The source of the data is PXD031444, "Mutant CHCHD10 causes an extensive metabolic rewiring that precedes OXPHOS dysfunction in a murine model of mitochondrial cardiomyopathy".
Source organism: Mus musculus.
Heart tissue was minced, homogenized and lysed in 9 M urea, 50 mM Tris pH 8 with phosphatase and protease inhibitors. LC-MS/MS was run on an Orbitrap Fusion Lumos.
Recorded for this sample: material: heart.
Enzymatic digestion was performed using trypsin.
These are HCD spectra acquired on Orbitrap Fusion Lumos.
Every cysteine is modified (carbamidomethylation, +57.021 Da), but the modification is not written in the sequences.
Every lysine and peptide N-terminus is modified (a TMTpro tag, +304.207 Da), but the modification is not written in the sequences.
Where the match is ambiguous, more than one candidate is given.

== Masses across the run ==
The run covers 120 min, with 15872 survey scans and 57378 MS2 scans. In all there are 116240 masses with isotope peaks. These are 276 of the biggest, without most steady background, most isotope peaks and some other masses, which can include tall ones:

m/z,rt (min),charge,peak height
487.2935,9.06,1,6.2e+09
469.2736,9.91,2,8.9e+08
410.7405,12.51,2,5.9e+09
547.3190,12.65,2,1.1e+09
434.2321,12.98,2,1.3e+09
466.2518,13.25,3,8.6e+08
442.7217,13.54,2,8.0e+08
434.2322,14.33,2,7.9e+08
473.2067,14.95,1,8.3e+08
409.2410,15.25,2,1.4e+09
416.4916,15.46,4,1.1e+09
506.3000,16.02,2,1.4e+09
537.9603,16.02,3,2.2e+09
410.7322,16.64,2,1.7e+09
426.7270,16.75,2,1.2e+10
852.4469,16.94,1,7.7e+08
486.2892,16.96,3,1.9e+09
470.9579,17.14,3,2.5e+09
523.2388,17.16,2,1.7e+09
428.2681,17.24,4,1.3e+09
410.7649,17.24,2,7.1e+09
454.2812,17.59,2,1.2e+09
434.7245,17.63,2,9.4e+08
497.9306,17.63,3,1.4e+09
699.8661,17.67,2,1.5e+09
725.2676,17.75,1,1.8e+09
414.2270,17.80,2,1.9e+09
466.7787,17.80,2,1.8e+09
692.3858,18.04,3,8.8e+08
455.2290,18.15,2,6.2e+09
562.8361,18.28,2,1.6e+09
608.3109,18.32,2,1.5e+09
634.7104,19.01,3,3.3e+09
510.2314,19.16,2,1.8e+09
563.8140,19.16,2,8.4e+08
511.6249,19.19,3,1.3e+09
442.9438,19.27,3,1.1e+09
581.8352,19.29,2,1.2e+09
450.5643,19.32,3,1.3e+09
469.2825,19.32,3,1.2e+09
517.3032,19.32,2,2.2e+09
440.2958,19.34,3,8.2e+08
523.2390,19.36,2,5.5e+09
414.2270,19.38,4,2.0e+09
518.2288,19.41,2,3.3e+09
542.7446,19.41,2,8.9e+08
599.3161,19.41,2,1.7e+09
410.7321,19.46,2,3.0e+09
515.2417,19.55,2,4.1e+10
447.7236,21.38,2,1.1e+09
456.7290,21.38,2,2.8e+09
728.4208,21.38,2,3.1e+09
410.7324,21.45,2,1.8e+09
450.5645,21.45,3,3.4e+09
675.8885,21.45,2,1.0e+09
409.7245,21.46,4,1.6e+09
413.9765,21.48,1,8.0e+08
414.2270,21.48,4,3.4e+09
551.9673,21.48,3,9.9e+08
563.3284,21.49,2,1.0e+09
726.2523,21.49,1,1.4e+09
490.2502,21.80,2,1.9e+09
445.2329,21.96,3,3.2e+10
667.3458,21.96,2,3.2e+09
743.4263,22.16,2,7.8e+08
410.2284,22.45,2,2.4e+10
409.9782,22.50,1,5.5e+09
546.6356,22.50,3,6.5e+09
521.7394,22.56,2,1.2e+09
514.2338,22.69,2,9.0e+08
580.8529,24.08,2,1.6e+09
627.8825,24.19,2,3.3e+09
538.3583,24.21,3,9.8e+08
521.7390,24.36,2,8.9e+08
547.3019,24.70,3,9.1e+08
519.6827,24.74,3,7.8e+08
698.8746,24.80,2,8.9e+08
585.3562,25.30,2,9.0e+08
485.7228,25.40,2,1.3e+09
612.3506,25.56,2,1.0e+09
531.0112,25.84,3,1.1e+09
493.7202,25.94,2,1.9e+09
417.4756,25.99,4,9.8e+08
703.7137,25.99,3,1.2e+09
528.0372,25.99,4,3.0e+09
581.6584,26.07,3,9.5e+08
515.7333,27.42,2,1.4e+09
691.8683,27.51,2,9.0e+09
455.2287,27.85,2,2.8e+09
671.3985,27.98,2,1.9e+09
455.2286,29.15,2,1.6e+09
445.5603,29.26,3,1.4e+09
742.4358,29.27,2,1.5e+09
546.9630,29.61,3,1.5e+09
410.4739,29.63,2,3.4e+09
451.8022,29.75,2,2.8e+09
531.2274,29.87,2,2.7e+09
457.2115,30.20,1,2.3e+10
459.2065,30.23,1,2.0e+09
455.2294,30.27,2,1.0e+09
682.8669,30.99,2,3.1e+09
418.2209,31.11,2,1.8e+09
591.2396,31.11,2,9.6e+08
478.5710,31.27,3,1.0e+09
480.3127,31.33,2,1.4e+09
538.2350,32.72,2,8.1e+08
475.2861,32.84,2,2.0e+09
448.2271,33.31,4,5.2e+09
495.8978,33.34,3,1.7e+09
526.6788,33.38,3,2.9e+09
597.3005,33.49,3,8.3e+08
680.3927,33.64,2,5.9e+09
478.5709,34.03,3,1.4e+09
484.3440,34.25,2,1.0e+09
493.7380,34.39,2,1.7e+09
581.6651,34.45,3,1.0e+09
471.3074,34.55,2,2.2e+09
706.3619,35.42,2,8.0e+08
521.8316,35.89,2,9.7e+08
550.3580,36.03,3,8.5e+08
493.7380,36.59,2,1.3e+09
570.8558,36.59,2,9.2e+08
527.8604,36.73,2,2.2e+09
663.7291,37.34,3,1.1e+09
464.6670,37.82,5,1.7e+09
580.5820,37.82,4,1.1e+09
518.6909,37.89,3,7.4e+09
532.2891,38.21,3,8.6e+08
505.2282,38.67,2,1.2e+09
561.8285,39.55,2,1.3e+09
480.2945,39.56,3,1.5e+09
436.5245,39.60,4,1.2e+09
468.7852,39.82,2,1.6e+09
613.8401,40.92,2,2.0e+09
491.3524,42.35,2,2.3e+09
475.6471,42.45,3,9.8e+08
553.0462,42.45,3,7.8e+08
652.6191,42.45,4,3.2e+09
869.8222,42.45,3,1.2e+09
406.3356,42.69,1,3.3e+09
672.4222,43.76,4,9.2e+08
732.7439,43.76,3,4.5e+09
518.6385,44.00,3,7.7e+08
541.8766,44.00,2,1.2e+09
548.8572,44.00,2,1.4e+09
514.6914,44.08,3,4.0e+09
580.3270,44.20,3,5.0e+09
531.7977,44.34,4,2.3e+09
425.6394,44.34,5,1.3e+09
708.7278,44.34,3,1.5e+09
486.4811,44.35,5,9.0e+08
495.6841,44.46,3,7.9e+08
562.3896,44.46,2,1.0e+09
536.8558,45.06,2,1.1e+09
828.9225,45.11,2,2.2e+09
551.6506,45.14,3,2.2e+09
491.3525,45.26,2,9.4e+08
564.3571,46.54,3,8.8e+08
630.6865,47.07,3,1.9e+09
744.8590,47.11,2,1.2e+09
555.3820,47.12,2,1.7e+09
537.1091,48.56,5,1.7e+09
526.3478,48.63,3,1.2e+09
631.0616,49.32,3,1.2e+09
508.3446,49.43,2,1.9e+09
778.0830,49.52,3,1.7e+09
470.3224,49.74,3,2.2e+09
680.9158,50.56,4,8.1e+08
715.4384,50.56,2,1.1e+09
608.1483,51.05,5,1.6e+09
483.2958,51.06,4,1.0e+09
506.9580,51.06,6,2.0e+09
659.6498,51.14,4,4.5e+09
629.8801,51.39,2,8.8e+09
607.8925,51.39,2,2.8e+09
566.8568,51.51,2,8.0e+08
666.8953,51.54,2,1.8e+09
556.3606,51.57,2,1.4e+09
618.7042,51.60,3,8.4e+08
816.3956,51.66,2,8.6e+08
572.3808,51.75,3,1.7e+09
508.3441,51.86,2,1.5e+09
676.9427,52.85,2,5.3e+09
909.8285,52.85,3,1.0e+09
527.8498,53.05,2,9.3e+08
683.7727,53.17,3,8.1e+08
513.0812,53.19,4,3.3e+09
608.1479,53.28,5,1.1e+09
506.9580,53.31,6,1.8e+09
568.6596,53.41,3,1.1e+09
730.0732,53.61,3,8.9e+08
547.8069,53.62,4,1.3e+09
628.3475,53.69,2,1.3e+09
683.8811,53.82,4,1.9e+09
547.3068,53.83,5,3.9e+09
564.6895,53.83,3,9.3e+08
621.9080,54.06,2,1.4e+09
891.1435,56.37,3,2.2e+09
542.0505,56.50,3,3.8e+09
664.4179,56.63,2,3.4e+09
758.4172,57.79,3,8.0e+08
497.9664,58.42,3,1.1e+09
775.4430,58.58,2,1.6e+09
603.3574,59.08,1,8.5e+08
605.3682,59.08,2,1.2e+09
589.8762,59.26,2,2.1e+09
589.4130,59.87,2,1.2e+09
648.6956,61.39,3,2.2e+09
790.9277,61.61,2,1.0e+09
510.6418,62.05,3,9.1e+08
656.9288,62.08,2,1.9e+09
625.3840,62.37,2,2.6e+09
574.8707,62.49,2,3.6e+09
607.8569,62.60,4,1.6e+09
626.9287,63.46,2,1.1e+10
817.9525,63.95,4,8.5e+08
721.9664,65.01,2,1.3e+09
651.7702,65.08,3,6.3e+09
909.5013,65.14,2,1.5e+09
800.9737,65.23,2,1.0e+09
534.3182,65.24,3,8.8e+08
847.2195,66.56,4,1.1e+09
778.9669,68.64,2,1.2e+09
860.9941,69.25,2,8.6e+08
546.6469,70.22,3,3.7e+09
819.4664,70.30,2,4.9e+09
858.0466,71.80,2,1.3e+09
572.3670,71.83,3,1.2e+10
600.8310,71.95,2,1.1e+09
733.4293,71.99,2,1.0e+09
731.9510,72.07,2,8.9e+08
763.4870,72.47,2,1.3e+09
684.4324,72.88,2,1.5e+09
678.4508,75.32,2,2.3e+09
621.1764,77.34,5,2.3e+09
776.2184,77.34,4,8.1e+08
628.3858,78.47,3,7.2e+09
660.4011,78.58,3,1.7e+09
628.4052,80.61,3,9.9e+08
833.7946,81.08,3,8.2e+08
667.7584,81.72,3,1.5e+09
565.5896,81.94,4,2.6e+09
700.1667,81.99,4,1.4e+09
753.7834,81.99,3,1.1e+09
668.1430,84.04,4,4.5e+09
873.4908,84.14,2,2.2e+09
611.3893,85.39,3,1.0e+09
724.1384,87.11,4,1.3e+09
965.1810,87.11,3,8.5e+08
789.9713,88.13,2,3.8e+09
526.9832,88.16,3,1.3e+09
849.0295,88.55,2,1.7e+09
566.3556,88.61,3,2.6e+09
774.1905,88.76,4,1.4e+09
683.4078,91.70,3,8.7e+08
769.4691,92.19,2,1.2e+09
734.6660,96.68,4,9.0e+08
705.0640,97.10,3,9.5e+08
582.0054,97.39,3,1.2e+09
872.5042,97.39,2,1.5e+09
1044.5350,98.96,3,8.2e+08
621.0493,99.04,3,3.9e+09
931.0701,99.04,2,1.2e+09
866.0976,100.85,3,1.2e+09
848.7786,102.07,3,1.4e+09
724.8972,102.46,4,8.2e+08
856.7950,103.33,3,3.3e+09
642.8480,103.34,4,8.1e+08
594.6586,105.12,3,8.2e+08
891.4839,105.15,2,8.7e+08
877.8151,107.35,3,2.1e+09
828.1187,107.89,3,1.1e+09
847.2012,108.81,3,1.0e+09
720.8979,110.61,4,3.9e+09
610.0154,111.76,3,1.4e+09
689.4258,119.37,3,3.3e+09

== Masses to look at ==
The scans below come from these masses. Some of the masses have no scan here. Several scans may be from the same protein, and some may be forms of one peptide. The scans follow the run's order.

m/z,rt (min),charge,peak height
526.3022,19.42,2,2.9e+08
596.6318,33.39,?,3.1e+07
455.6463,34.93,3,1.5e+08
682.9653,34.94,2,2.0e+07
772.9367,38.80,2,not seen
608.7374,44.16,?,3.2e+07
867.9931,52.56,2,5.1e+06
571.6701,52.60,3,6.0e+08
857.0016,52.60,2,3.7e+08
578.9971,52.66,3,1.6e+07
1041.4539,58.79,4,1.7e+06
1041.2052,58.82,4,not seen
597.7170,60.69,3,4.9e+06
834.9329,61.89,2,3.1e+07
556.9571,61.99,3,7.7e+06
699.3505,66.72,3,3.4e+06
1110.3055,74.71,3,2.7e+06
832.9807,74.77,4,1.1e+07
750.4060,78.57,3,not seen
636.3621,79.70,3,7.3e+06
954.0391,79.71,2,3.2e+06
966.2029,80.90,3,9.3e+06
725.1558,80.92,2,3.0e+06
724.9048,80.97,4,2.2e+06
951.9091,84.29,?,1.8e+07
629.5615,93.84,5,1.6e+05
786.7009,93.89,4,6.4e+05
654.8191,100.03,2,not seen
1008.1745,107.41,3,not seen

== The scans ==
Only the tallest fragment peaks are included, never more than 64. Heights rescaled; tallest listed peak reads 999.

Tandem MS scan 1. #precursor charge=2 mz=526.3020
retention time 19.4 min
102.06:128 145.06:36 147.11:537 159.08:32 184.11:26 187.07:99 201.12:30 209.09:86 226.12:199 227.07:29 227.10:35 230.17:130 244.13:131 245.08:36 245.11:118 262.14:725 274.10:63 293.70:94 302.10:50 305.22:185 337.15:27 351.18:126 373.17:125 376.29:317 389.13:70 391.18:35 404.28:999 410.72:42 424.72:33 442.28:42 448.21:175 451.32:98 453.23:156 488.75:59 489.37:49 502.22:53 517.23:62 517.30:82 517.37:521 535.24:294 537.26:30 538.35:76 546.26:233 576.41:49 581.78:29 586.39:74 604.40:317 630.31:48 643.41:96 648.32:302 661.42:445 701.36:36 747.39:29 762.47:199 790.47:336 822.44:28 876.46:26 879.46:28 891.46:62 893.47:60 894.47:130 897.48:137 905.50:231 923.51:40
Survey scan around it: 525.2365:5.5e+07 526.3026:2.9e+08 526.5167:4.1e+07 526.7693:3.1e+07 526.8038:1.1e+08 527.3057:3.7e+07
Sequence: unknown

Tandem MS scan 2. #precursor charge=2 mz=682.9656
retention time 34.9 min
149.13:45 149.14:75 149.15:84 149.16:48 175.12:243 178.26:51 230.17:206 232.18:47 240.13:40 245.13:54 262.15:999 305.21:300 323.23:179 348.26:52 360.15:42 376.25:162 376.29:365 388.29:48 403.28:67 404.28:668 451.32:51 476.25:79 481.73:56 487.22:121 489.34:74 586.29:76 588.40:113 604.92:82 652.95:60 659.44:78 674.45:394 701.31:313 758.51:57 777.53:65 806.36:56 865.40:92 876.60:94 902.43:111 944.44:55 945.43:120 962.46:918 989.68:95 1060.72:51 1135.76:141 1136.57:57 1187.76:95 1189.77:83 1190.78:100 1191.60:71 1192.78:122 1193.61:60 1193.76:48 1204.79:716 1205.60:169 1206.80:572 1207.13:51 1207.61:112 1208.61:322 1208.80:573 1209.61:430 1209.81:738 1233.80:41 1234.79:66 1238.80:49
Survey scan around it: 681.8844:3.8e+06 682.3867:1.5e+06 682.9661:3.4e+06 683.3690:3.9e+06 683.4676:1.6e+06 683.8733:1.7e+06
Sequence: ALVAVKR
Chance of being right: 90%
Other candidates: none found
Peak assignments:
175.12 → y1
777.53 → y4
876.60 → y5
989.68 → y6
376.25 → b1
489.34 → b2
588.40 → b3
659.44 → b4
758.51 → b5
348.26 → a1
674.45 → precursor-NH3^2
305.21 → cleaved tag

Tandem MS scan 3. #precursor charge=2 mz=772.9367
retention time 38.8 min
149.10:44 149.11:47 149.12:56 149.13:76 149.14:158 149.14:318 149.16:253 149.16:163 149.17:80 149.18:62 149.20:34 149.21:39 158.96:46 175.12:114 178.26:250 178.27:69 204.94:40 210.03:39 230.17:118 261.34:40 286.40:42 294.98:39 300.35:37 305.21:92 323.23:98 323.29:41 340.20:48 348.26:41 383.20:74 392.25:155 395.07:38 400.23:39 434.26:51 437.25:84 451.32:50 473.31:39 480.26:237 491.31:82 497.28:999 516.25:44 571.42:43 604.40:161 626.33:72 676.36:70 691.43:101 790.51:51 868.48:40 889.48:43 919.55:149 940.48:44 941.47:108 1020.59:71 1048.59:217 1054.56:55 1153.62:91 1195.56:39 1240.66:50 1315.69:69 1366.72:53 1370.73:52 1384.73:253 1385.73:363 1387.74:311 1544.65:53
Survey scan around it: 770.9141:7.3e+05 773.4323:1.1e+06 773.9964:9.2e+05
Sequence: SVISVEEPPQR
Chance of being right: 99%
Other candidates: none found
Peak assignments:
175.12 → y1
400.23 → y3
497.28 → y4
626.33 → y5
941.47 → y8
1054.56 → y9
1153.62 → y10
392.25 → b1
491.31 → b2
604.40 → b3
691.43 → b4
790.51 → b5
919.55 → b6
1048.59 → b7
383.20 → y3-NH3
480.26 → y4-NH3
473.31 → b2-H2O
1020.59 → a7
305.21 → cleaved tag

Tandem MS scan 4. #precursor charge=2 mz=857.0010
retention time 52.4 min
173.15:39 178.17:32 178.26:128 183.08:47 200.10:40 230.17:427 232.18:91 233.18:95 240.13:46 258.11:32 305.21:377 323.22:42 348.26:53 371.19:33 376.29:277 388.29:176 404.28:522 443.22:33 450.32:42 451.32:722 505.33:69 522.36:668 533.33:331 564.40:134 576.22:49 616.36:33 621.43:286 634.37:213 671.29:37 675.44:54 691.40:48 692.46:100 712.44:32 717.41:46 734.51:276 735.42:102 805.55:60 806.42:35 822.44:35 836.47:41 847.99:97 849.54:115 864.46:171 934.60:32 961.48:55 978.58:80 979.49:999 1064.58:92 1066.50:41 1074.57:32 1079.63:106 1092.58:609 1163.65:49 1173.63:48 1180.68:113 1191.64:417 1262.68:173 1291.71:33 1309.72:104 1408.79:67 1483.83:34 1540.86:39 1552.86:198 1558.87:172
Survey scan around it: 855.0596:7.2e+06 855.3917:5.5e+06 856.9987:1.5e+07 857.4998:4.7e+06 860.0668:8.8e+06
Sequence: VETTEDLVAK
Chance of being right: 99%
Other candidates: none found
Peak assignments:
451.32 → y1
522.36 → y2
621.43 → y3
734.51 → y4
849.54 → y5
978.58 → y6
1079.63 → y7
1180.68 → y8
1309.72 → y9
404.28 → b1
533.33 → b2
634.37 → b3
735.42 → b4
864.46 → b5
979.49 → b6
1092.58 → b7
1191.64 → b8
1262.68 → b9
1163.65 → y8-NH3
1291.71 → y9-H2O
616.36 → b3-H2O
717.41 → b4-H2O
961.48 → b6-H2O
1074.57 → b7-H2O
1173.63 → b8-H2O
376.29 → a1
505.33 → a2
836.47 → a5
1064.58 → a7
847.99 → precursor-H2O^2
305.21 → cleaved tag

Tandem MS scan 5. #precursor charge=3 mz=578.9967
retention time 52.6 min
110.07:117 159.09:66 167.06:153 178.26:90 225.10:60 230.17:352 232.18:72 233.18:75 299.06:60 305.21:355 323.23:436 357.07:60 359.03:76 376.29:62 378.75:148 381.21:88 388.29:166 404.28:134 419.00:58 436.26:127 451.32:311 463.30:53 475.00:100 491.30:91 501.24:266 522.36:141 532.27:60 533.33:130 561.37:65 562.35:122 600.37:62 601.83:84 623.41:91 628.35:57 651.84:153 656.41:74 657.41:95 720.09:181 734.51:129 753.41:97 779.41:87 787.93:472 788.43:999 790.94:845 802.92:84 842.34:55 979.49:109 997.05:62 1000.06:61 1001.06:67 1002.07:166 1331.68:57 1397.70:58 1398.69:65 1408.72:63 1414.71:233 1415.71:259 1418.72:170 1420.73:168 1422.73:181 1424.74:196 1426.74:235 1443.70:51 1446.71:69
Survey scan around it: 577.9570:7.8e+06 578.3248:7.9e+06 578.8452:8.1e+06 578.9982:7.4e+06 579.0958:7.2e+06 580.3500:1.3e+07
Sequence: VETTEDLVAK, carrying a sodium ion in place of a proton (+21.982 Da) at an undetermined site
Chance of being right: 40%
Other candidates: anything else 60%
Peak assignments:
451.32 → y1
522.36 → y2
734.51 → y4
436.26 → y5^2
601.83 → y8^2
404.28 → b1
533.33 → b2
376.29 → a1
305.21 → cleaved tag

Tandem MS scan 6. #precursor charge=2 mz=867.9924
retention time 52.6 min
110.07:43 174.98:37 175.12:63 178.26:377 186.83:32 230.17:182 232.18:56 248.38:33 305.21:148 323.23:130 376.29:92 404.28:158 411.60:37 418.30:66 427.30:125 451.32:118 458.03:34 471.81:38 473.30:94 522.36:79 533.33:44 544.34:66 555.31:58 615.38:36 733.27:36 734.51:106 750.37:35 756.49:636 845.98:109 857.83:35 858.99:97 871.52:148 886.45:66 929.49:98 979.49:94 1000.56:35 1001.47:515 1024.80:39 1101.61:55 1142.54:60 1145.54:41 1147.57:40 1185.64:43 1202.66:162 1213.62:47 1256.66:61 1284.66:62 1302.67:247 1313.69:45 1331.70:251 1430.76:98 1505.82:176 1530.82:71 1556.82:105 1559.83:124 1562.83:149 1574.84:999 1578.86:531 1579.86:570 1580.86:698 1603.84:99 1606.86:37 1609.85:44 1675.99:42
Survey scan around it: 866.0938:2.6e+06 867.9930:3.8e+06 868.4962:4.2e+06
Relative to scan 4, this peptide measures about 21.98 Da heavier. The peaks in common include scan 4's b1, b2, y1, y2 and y4. Moved by the same mass: that scan's b6 to 1001.47, b8 to 1213.62, b9 to 1284.66, y5 to 871.52, y6 to 1000.56.
Sequence: VETTEDLVAK with a sodium ion in place of a proton (+21.982 Da) (unlocalised)
Chance of being right: 90%
Other candidates: none found
Peak assignments:
451.32 → y1
522.36 → y2
734.51 → y4
871.52 → y5
1000.56 → y6
1101.61 → y7
1202.66 → y8
1331.70 → y9
404.28 → b1
533.33 → b2
1001.47 → b6
1213.62 → b8
1284.66 → b9
1185.64 → y8-NH3
1313.69 → y9-H2O
376.29 → a1
1256.66 → a9
858.99 → precursor-H2O^2
305.21 → cleaved tag

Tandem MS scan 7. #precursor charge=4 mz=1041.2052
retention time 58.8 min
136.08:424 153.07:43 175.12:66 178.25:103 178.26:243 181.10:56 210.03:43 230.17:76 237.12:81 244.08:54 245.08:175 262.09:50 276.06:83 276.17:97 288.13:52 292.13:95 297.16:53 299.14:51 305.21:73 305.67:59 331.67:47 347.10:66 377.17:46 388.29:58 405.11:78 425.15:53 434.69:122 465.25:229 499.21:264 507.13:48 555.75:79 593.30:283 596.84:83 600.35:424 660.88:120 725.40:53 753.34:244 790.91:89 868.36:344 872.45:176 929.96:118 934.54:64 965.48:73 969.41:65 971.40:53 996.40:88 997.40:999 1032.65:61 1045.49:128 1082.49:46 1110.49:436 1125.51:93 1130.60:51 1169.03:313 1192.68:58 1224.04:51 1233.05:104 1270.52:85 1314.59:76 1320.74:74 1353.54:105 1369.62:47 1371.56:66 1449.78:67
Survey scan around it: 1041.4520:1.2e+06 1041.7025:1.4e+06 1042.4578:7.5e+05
Sequence: CQCDELCTYYQSCCADYMEQCKPQVTR
Chance of being right: 99%
Other candidates: none found
Peak assignments:
175.12 → y1
276.17 → y2
600.35 → y5
1032.65 → y6
1192.68 → y7
596.84 → y7^2
1320.74 → y8
660.88 → y8^2
1449.78 → y9
725.40 → y9^2
790.91 → y10^2
872.45 → y11^2
929.96 → y12^2
965.48 → y13^2
1045.49 → y14^2
1125.51 → y15^2
1169.03 → y16^2
1233.05 → y17^2
1314.59 → y18^2
465.25 → b1
593.30 → b2
753.34 → b3
868.36 → b4
997.40 → b5
1110.49 → b6
1270.52 → b7
1371.56 → b8
1224.04 → y17-H2O^2
969.41 → a5
1082.49 → a6
244.08 → int. CT-H2O
245.08 → int. DE
262.09 → int. CT
276.06 → int. CD
292.13 → int. YQ
347.10 → int. CAD
405.11 → int. CDE
425.15 → int. CTY
507.13 → int. CCAD
136.08 → Imm-Y
305.21 → cleaved tag

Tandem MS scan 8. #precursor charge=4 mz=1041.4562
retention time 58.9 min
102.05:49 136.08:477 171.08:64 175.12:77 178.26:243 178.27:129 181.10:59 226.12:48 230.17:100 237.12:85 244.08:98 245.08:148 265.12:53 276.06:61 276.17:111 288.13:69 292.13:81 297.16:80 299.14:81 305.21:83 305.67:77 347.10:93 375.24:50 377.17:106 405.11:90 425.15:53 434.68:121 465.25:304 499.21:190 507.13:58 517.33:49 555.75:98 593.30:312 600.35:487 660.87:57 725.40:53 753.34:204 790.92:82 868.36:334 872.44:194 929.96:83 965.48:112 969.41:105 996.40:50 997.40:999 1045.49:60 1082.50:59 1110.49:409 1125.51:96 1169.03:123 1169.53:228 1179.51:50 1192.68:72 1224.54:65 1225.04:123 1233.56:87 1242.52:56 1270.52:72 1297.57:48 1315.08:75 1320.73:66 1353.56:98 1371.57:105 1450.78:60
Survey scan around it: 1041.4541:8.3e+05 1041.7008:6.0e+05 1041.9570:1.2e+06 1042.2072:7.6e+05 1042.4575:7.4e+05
Sequence: CQCDELCTYYQSCCADYMEQCKPQVTR at M+1
Chance of being right: 95%
Other candidates: CQCDELCTYYQ[+0.9840]SCCADYMEQCKPQVTR 5%
Deamidation and a 13C precursor both add about 1 Da.
Peak assignments for the leading candidate:
175.12 → y1
276.17 → y2
375.24 → y3
600.35 → y5
1192.68 → y7
1320.73 → y8
660.87 → y8^2
725.40 → y9^2
790.92 → y10^2
872.44 → y11^2
929.96 → y12^2
965.48 → y13^2
1045.49 → y14^2
1125.51 → y15^2
1169.03 → y16^2
465.25 → b1
593.30 → b2
753.34 → b3
868.36 → b4
997.40 → b5
1110.49 → b6
1270.52 → b7
1371.57 → b8
1224.54 → y17-NH3^2
1353.56 → b8-H2O
969.41 → a5
1082.50 → a6
1242.52 → a7
226.12 → int. PQ
237.12 → int. TY-CO
245.08 → int. DE
265.12 → int. TY
276.06 → int. CD
292.13 → int. YQ
347.10 → int. CAD
405.11 → int. CDE
425.15 → int. CTY
507.13 → int. CCAD
102.05 → Imm-E
136.08 → Imm-Y
305.21 → cleaved tag
1169.53 → y16^2 iso1
1225.04 → y17-NH3^2 iso1

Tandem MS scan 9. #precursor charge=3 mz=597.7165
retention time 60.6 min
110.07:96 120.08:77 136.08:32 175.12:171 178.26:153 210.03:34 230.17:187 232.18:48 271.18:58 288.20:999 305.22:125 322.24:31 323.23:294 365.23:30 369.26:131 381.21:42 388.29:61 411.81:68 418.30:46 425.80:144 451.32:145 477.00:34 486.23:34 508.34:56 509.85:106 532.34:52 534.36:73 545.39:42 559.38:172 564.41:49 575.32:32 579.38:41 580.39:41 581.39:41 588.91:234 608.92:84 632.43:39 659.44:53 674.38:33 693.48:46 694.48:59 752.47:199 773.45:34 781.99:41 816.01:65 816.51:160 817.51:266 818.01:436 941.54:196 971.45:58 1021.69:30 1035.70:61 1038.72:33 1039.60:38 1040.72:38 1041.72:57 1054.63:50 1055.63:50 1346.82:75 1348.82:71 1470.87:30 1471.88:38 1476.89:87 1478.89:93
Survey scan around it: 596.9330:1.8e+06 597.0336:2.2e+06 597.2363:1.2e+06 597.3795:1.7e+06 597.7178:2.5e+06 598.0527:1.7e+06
Sequence: KLPAVVTADLR
Chance of being right: 99%
Other candidates: none found
Peak assignments:
175.12 → y1
288.20 → y2
575.32 → y5
674.38 → y6
773.45 → y7
941.54 → y9
1054.63 → y10
369.26 → b1^2
425.80 → b2^2
509.85 → b4^2
559.38 → b5^2
608.92 → b6^2
659.44 → b7^2
752.47 → b9^2
271.18 → y2-NH3
305.22 → cleaved tag
1055.63 → y10 iso1

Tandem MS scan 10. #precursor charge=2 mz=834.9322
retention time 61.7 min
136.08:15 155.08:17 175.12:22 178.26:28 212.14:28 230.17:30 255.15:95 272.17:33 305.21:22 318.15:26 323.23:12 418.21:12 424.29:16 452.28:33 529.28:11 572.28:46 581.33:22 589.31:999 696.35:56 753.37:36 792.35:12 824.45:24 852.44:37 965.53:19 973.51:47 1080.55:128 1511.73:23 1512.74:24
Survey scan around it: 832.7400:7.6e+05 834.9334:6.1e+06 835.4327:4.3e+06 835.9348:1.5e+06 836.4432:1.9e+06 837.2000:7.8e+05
Sequence: FEDGVLDPGYPR
Chance of being right: 99%
Other candidates: none found
Peak assignments:
175.12 → y1
272.17 → y2
589.31 → y5
973.51 → y9
452.28 → b1
581.33 → b2
696.35 → b3
753.37 → b4
852.44 → b5
965.53 → b6
1080.55 → b7
255.15 → y2-NH3
418.21 → y3-NH3
572.28 → y5-NH3
424.29 → a1
824.45 → a5
155.08 → int. PG
318.15 → int. PGY
136.08 → Imm-Y
305.21 → cleaved tag

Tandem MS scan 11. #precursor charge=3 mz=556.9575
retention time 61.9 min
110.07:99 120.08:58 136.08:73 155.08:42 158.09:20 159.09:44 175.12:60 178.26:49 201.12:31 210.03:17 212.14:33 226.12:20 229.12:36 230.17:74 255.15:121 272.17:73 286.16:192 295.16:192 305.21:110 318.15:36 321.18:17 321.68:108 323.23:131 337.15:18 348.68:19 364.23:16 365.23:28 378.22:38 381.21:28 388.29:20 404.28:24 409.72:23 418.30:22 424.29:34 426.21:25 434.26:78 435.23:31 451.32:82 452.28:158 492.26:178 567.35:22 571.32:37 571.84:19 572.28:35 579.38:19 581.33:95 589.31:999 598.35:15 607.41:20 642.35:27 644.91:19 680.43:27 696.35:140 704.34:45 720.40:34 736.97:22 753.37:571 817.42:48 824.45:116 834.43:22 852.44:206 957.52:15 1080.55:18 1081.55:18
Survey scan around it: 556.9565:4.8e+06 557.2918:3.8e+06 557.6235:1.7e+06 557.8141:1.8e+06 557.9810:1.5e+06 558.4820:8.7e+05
Same neutral mass as scan 10, in a different charge state and at about the same time. The peaks in common include that scan's b2, b3, b4, b5, b7, y1, y2 and y5.
Sequence: FEDGVLDPGYPR
Chance of being right: 99%
Other candidates: none found
Peak assignments:
175.12 → y1
272.17 → y2
435.23 → y3
492.26 → y4
589.31 → y5
295.16 → y5^2
704.34 → y6
817.42 → y7
452.28 → b1
581.33 → b2
696.35 → b3
753.37 → b4
852.44 → b5
1080.55 → b7
158.09 → y1-NH3
255.15 → y2-NH3
572.28 → y5-NH3
834.43 → b5-H2O
424.29 → a1
824.45 → a5
155.08 → int. PG
201.12 → int. LD-CO
229.12 → int. LD
318.15 → int. PGY
120.08 → Imm-F
136.08 → Imm-Y
305.21 → cleaved tag
1081.55 → b7 iso1

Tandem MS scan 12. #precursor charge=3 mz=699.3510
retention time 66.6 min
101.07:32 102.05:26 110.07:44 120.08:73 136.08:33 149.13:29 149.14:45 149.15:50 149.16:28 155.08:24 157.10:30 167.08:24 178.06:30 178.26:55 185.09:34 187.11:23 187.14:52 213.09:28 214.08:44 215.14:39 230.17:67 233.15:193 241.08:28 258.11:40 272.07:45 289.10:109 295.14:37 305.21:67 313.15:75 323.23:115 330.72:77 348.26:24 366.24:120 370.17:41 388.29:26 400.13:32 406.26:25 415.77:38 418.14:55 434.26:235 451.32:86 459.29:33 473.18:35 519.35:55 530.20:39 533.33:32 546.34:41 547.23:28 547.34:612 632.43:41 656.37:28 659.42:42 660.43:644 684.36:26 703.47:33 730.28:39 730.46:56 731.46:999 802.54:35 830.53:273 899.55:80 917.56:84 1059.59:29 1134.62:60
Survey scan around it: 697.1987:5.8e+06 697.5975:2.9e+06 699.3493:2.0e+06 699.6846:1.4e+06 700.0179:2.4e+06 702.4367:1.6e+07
Sequence: EIIAVSCGPSQCQETI
Chance of being right: 99%
Other candidates: none found
Peak assignments:
233.15 → y2
434.26 → b1
547.34 → b2
660.43 → b3
731.46 → b4
830.53 → b5
917.56 → b6
1134.62 → b8
215.14 → y2-H2O
899.55 → b6-H2O
1059.59 → b7-H2O
406.26 → a1
519.35 → a2
632.43 → a3
703.47 → a4
802.54 → a5
155.08 → int. GP
157.10 → int. PS-CO
167.08 → int. PS-H2O
185.09 → int. PS
187.11 → int. VS
258.11 → int. QE
289.10 → int. QC
295.14 → int. PSQ-H2O
313.15 → int. PSQ
370.17 → int. GPSQ
400.13 → int. CQE-H2O
418.14 → int. CQE
473.18 → int. PSQC
730.28 → int. PSQCQE
101.07 → Imm-Q
102.05 → Imm-E
305.21 → cleaved tag

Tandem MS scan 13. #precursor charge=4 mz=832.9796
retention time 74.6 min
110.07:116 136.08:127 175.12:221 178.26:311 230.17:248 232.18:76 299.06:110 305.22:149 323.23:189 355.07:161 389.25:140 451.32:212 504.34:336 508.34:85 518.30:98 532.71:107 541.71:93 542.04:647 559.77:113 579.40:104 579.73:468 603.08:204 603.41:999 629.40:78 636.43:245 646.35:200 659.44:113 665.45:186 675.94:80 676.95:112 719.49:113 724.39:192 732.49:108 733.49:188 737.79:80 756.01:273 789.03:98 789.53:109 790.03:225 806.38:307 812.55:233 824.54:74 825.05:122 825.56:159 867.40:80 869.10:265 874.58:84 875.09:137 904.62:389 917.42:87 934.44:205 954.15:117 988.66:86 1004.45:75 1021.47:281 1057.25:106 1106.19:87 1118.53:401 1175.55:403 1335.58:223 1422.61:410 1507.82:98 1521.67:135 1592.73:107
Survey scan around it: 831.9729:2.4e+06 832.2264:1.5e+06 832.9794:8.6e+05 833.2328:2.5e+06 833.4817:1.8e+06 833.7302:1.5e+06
Sequence: KLVKEIIAVSCGPSQCQETIR
Chance of being right: 99%
Other candidates: none found
Peak assignments:
175.12 → y1
389.25 → y3
518.30 → y4
646.35 → y5
806.38 → y6
934.44 → y7
1021.47 → y8
1118.53 → y9
559.77 → y9^2
1175.55 → y10
1335.58 → y11
1422.61 → y12
1521.67 → y13
1592.73 → y14
756.01 → b5^2
504.34 → b5^3
812.55 → b6^2
542.04 → b6^3
869.10 → b7^2
579.73 → b7^3
904.62 → b8^2
603.41 → b8^3
954.15 → b9^2
636.43 → b9^3
665.45 → b10^3
1106.19 → b12^2
737.79 → b12^3
917.42 → y7-NH3
1004.45 → y8-NH3
988.66 → b10-H2O^2
305.22 → cleaved tag

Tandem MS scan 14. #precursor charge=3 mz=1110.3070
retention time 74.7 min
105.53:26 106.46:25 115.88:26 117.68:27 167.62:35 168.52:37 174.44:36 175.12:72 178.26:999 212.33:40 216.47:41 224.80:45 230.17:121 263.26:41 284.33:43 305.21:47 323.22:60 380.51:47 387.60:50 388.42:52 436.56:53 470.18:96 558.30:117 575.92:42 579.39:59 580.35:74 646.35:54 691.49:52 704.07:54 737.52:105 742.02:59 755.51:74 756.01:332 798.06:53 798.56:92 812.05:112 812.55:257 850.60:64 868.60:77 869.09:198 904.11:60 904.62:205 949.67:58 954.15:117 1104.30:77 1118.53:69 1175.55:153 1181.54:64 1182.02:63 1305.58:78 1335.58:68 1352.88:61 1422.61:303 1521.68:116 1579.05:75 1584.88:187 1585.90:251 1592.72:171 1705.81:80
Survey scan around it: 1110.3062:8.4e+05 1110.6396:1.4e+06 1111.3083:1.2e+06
The same neutral mass as scan 13, at another charge and at about the same time. The peaks in common include scan 13's y1, y5, y9, y10, y11, y12, y13 and y14.
Sequence: KLVKEIIAVSCGPSQCQETIR
Chance of being right: 99%
Other candidates: none found
Peak assignments:
175.12 → y1
646.35 → y5
1118.53 → y9
1175.55 → y10
1335.58 → y11
1422.61 → y12
1521.68 → y13
1592.72 → y14
1705.81 → y15
737.52 → b1
850.60 → b2
949.67 → b3
691.49 → b4^2
756.01 → b5^2
812.55 → b6^2
869.09 → b7^2
904.62 → b8^2
954.15 → b9^2
1104.30 → precursor-H2O^3
305.21 → cleaved tag

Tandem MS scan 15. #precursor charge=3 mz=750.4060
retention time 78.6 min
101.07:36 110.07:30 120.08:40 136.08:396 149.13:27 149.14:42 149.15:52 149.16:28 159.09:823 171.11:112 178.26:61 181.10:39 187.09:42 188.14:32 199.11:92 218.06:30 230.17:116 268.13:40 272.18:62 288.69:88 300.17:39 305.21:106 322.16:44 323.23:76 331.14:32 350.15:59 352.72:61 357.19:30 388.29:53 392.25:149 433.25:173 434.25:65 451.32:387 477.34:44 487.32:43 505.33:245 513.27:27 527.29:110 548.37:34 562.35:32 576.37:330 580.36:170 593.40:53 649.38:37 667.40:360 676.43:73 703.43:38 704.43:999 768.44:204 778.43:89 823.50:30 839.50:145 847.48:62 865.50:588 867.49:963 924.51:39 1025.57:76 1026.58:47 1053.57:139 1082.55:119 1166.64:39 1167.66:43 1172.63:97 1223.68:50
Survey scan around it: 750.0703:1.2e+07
Sequence: SIAQYWLGCPTSEK at M+1
Chance of being right: 99%
Other candidates: none found
Peak assignments:
451.32 → y1
580.36 → y2
667.40 → y3
768.44 → y4
865.50 → y5
433.25 → y5^2
513.27 → y6^2
1082.55 → y7
392.25 → b1
505.33 → b2
576.37 → b3
704.43 → b4
867.49 → b5
1053.57 → b6
1166.64 → b7
1223.68 → b8
562.35 → y2-H2O
649.38 → y3-H2O
847.48 → y5-H2O
487.32 → b2-H2O
477.34 → a2
548.37 → a3
676.43 → a4
839.50 → a5
171.11 → int. LG
181.10 → int. PT-H2O
199.11 → int. PT
218.06 → int. GC
272.18 → int. WL-CO
300.17 → int. WL
322.16 → int. YW-CO
331.14 → int. LGC
350.15 → int. YW
357.19 → int. WLG
101.07 → Imm-Q
136.08 → Imm-Y
159.09 → Imm-W
305.21 → cleaved tag
1167.66 → b7 iso1

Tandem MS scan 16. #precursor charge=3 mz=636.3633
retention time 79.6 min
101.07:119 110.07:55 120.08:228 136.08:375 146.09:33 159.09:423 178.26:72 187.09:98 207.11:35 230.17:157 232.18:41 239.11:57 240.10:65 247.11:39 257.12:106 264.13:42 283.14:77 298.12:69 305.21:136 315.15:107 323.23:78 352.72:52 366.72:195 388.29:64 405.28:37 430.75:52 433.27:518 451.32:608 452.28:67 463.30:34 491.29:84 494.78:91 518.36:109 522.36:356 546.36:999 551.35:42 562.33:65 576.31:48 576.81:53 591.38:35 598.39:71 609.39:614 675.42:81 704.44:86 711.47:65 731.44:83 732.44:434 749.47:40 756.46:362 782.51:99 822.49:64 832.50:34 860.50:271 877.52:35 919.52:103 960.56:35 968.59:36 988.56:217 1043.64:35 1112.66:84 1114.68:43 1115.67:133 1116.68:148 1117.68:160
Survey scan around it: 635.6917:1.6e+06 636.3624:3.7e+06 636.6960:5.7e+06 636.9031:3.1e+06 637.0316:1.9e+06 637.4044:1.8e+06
Sequence: QIWQQYFSAK
Chance of being right: 99%
Other candidates: none found
Peak assignments:
451.32 → y1
522.36 → y2
609.39 → y3
756.46 → y4
919.52 → y5
433.27 → b1
546.36 → b2
732.44 → b3
860.50 → b4
988.56 → b5
591.38 → y3-H2O
405.28 → a1
518.36 → a2
704.44 → a3
832.50 → a4
960.56 → a5
257.12 → int. QQ
315.15 → int. WQ
101.07 → Imm-Q
120.08 → Imm-F
136.08 → Imm-Y
159.09 → Imm-W
305.21 → cleaved tag

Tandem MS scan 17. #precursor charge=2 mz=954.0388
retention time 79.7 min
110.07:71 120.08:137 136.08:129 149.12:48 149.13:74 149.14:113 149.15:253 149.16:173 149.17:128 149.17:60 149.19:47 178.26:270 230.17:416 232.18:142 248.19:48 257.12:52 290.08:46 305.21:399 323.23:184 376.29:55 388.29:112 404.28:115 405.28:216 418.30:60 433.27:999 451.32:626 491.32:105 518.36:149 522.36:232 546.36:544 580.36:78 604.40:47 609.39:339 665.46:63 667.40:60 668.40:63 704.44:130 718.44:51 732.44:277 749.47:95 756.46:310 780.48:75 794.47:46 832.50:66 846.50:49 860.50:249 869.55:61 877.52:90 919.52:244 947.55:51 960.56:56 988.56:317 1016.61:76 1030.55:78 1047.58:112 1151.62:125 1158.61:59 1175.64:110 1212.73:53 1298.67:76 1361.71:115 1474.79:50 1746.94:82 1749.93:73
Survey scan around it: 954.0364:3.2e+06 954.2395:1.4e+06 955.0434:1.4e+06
Same neutral mass as scan 16, at another charge and at about the same time. Recurring here: scan 16's b3, b4, b5, y1, y2, y3, y4 and y5.
Sequence: QIWQQYFSAK
Chance of being right: 99%
Other candidates: none found
Peak assignments:
451.32 → y1
522.36 → y2
609.39 → y3
756.46 → y4
919.52 → y5
1047.58 → y6
1175.64 → y7
1361.71 → y8
433.27 → b1
546.36 → b2
732.44 → b3
860.50 → b4
988.56 → b5
1151.62 → b6
1030.55 → y6-NH3
1158.61 → y7-NH3
405.28 → a1
518.36 → a2
704.44 → a3
832.50 → a4
960.56 → a5
257.12 → int. QQ
120.08 → Imm-F
136.08 → Imm-Y
305.21 → cleaved tag
Probable second peptide in the scan: VSINQTPGNKPVFGFTIK/3 at m/z 953.91, with b2 491.32, b3 604.40, y3 665.46, b4 718.44, b5 846.50, y5 869.55, b6 947.55, y6 1016.61, y8 1212.73

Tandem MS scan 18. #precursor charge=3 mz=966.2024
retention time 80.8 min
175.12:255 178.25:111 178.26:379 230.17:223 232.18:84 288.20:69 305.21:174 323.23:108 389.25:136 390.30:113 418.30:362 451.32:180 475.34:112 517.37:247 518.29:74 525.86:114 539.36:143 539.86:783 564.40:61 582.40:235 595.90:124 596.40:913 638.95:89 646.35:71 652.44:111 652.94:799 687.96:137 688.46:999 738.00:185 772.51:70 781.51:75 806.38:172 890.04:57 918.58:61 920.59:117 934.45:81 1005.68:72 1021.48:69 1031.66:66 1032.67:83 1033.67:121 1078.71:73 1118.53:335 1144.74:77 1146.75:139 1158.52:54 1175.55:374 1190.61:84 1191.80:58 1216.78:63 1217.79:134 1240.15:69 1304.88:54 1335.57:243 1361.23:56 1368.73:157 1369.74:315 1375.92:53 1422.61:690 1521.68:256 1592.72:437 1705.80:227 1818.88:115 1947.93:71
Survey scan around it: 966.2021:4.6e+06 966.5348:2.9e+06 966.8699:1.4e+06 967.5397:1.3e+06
Compared with scan 13, this peptide measures about 432.30 Da lighter. The peaks in common include scan 13's y7, y8, y9, y10, y11, y12, y13 and y14. Shifted by that mass, divided by the ion's charge: scan 13's b5^2 to 539.86 (b4^2 here), b6^2 to 596.40 (b5^2 here), b7^2 to 652.94 (b6^2 here), b8^2 to 688.46 (b7^2 here), b9^2 to 738.00 (b8^2 here).
Sequence: LVKEIIAVSCGPSQCQETIR
Chance of being right: 99%
Other candidates: none found
Peak assignments:
175.12 → y1
288.20 → y2
389.25 → y3
518.29 → y4
646.35 → y5
806.38 → y6
934.45 → y7
1021.48 → y8
1118.53 → y9
1175.55 → y10
1335.57 → y11
1422.61 → y12
1521.68 → y13
1592.72 → y14
1705.80 → y15
1818.88 → y16
1947.93 → y17
1190.61 → y18^2
1240.15 → y19^2
418.30 → b1
517.37 → b2
475.34 → b3^2
1078.71 → b4
539.86 → b4^2
1191.80 → b5
596.40 → b5^2
1304.88 → b6
652.94 → b6^2
1375.92 → b7
688.46 → b7^2
738.00 → b8^2
781.51 → b9^2
890.04 → b11^2
1158.52 → y10-NH3
772.51 → b9-H2O^2
390.30 → a1
305.21 → cleaved tag

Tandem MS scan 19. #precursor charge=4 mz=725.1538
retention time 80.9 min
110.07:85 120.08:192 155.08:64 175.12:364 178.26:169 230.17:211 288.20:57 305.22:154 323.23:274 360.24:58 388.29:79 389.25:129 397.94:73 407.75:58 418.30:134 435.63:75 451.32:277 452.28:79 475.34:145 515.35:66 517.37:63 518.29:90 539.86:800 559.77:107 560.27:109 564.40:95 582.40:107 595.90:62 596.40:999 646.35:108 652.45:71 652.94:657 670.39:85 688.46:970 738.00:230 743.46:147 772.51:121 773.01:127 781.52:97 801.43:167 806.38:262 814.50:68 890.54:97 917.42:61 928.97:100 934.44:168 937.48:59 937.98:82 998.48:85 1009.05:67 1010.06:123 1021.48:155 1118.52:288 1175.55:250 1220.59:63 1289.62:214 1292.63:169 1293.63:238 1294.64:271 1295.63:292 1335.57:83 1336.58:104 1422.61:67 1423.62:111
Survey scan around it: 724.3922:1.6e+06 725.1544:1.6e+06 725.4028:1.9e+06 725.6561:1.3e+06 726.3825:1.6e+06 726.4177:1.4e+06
Sequence: LVKEIIAVSCGPSQCQETIR at M+1
Chance of being right: 99%
Other candidates: none found
Peak assignments:
175.12 → y1
288.20 → y2
389.25 → y3
518.29 → y4
646.35 → y5
806.38 → y6
934.44 → y7
1021.48 → y8
1118.52 → y9
559.77 → y9^2
1175.55 → y10
1335.57 → y11
1422.61 → y12
418.30 → b1
517.37 → b2
475.34 → b3^2
539.86 → b4^2
596.40 → b5^2
652.94 → b6^2
688.46 → b7^2
738.00 → b8^2
781.52 → b9^2
917.42 → y7-NH3
772.51 → b9-H2O^2
155.08 → int. GP
305.22 → cleaved tag
560.27 → y9^2 iso1
773.01 → b9-H2O^2 iso1
1336.58 → y11 iso1
1423.62 → y12 iso1

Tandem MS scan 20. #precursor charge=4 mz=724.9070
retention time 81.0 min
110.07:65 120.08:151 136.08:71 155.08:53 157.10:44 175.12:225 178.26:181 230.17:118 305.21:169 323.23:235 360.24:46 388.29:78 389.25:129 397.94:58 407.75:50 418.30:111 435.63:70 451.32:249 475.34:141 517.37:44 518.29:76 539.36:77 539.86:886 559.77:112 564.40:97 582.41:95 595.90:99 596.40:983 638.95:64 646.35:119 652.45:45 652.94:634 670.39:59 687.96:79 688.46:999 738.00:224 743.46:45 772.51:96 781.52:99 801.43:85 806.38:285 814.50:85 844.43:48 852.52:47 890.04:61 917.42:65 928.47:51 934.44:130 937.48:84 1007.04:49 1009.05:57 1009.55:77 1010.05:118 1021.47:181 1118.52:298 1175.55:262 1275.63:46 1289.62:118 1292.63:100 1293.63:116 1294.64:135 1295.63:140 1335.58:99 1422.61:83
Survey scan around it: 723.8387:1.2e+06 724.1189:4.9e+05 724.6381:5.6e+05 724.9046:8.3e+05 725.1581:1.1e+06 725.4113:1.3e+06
Same neutral mass as scan 18, in a different charge state and at about the same time. Recurring here: scan 18's y5, y6, y7, y8, y9, y10, y11 and y12.
Sequence: LVKEIIAVSCGPSQCQETIR
Chance of being right: 99%
Other candidates: none found
Peak assignments:
175.12 → y1
389.25 → y3
518.29 → y4
646.35 → y5
806.38 → y6
934.44 → y7
1021.47 → y8
1118.52 → y9
559.77 → y9^2
1175.55 → y10
1335.58 → y11
1422.61 → y12
418.30 → b1
517.37 → b2
475.34 → b3^2
539.86 → b4^2
596.40 → b5^2
652.94 → b6^2
688.46 → b7^2
738.00 → b8^2
781.52 → b9^2
890.04 → b11^2
917.42 → y7-NH3
772.51 → b9-H2O^2
852.52 → b10-H2O^2
155.08 → int. GP
305.21 → cleaved tag

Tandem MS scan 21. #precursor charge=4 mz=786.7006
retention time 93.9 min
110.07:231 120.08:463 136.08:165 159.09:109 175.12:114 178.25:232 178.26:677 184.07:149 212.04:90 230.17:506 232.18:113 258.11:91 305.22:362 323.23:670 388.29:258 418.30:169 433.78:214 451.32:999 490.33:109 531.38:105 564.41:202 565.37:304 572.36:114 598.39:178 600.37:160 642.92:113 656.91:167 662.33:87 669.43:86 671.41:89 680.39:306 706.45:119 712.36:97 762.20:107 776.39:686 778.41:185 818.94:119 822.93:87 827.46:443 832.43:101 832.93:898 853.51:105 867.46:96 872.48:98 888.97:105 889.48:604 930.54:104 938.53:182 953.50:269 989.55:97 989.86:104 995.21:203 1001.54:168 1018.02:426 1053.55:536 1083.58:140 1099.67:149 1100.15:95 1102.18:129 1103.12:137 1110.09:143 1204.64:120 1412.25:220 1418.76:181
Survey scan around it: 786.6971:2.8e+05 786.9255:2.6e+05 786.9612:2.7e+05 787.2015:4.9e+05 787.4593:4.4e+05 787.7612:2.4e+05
Sequence: KEIYGLVETFNFRPNEFK
Chance of being right: 99%
Other candidates: none found
Peak assignments:
451.32 → y1
598.39 → y2
938.53 → y5
1001.54 → y14^2
433.78 → b2^2
490.33 → b3^2
600.37 → b5^2
656.91 → b6^2
706.45 → b7^2
120.08 → Imm-F
136.08 → Imm-Y
305.22 → cleaved tag

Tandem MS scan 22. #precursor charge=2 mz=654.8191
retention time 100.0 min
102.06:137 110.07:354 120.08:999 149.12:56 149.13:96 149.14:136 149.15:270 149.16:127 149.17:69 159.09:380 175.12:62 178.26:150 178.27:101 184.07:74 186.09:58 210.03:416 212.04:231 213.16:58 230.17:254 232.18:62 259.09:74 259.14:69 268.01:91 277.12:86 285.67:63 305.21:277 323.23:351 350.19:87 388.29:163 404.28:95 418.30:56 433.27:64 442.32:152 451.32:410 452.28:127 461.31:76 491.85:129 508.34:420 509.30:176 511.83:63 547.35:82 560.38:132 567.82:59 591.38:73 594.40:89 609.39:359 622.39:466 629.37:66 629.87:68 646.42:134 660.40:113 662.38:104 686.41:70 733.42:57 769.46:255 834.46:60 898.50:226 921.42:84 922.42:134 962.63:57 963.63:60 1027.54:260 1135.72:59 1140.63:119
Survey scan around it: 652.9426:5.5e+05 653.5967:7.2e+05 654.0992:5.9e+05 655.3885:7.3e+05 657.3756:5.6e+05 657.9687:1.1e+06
Sequence: not identified

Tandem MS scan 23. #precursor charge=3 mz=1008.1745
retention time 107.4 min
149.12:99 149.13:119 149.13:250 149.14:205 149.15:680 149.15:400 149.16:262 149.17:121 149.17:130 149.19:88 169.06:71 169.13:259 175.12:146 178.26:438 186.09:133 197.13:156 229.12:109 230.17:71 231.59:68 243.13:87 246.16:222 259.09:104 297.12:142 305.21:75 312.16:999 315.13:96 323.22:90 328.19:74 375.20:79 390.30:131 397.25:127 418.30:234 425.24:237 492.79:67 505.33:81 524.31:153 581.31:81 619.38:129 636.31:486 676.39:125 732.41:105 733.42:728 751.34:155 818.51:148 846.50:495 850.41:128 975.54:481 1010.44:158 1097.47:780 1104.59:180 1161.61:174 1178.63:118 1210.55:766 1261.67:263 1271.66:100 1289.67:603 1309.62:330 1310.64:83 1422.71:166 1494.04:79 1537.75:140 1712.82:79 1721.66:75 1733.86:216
Sequence: ISNGGLEEGQPVDLVLSCVDNFEAR
Chance of being right: 99%
Other candidates: none found
Peak assignments:
175.12 → y1
246.16 → y2
375.20 → y3
636.31 → y5
751.34 → y6
850.41 → y7
1010.44 → y8
1097.47 → y9
1210.55 → y10
1309.62 → y11
1422.71 → y12
1733.86 → y15
418.30 → b1
505.33 → b2
619.38 → b3
676.39 → b4
733.42 → b5
846.50 → b6
975.54 → b7
1104.59 → b8
1161.61 → b9
1289.67 → b10
1271.66 → b10-H2O
390.30 → a1
818.51 → a6
1261.67 → a10
169.13 → int. PV-CO
186.09 → int. GQ
197.13 → int. PV
229.12 → int. DL
243.13 → int. LE
259.09 → int. EE
297.12 → int. EGQ-H2O
312.16 → int. PVD
315.13 → int. EGQ
328.19 → int. VDL
425.24 → int. PVDL
524.31 → int. PVDLV
305.21 → cleaved tag

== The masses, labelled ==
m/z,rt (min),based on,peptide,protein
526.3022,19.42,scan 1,no label,-
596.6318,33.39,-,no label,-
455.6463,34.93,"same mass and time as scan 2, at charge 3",ALVAVKR,Etfb
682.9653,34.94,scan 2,ALVAVKR,Etfb
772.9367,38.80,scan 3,SVISVEEPPQR,Etfb
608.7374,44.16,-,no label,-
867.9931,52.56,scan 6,VETTEDLVAK with a sodium ion in place of a proton (+21.982 Da); the site is not settled,Etfb
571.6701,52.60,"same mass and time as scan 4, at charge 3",VETTEDLVAK,Etfb
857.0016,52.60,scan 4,VETTEDLVAK,Etfb
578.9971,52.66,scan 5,"VETTEDLVAK and a sodium ion in place of a proton (+21.982 Da), position not fixed by the fragments (only a guess)","Etfb, if the peptide is right"
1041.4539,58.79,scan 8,CQCDELCTYYQSCCADYMEQCKPQVTR at M+1,Vtn
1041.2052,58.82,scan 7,CQCDELCTYYQSCCADYMEQCKPQVTR,Vtn
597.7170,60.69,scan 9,KLPAVVTADLR,Etfb
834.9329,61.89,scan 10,FEDGVLDPGYPR,Vtn
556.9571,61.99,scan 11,FEDGVLDPGYPR,Vtn
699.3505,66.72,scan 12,EIIAVSCGPSQCQETI,Etfb
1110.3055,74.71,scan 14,KLVKEIIAVSCGPSQCQETIR,Etfb
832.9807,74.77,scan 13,KLVKEIIAVSCGPSQCQETIR,Etfb
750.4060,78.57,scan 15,SIAQYWLGCPTSEK at M+1,Vtn
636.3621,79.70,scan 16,QIWQQYFSAK,Atpaf1
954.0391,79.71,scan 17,QIWQQYFSAK,Atpaf1
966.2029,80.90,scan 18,LVKEIIAVSCGPSQCQETIR,Etfb
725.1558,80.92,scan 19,LVKEIIAVSCGPSQCQETIR at M+1,Etfb
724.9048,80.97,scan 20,LVKEIIAVSCGPSQCQETIR,Etfb
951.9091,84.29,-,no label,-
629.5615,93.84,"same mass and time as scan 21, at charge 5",KEIYGLVETFNFRPNEFK,Atpaf1
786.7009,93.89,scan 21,KEIYGLVETFNFRPNEFK,Atpaf1
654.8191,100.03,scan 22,no label,-
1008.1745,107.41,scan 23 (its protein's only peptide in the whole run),ISNGGLEEGQPVDLVLSCVDNFEAR,Uba5 (rests on one peptide)

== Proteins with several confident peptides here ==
- Scans 2, 3, 4, 6, 9, 12, 13, 14, 18, 19 and 20: 7 peptides of Electron transfer flavoprotein subunit beta (Etfb, Q9DCW4). These scans cover residues 6-12, 56-76, 176-186, 223-233 and 239-248 of its 255 residues. Scan 5 may belong here too.
- Scans 7, 8, 10, 11 and 15: 3 peptides of Vitronectin (Vtn, P29788). These scans cover residues 38-64, 229-240 and 465-478 of its 478 residues.
- Scans 16, 17 and 21: 2 peptides of ATP synthase mitochondrial F1 complex assembly factor 1 (Atpaf1, Q811I0). These scans cover residues 159-168 and 281-298 of its 324 residues.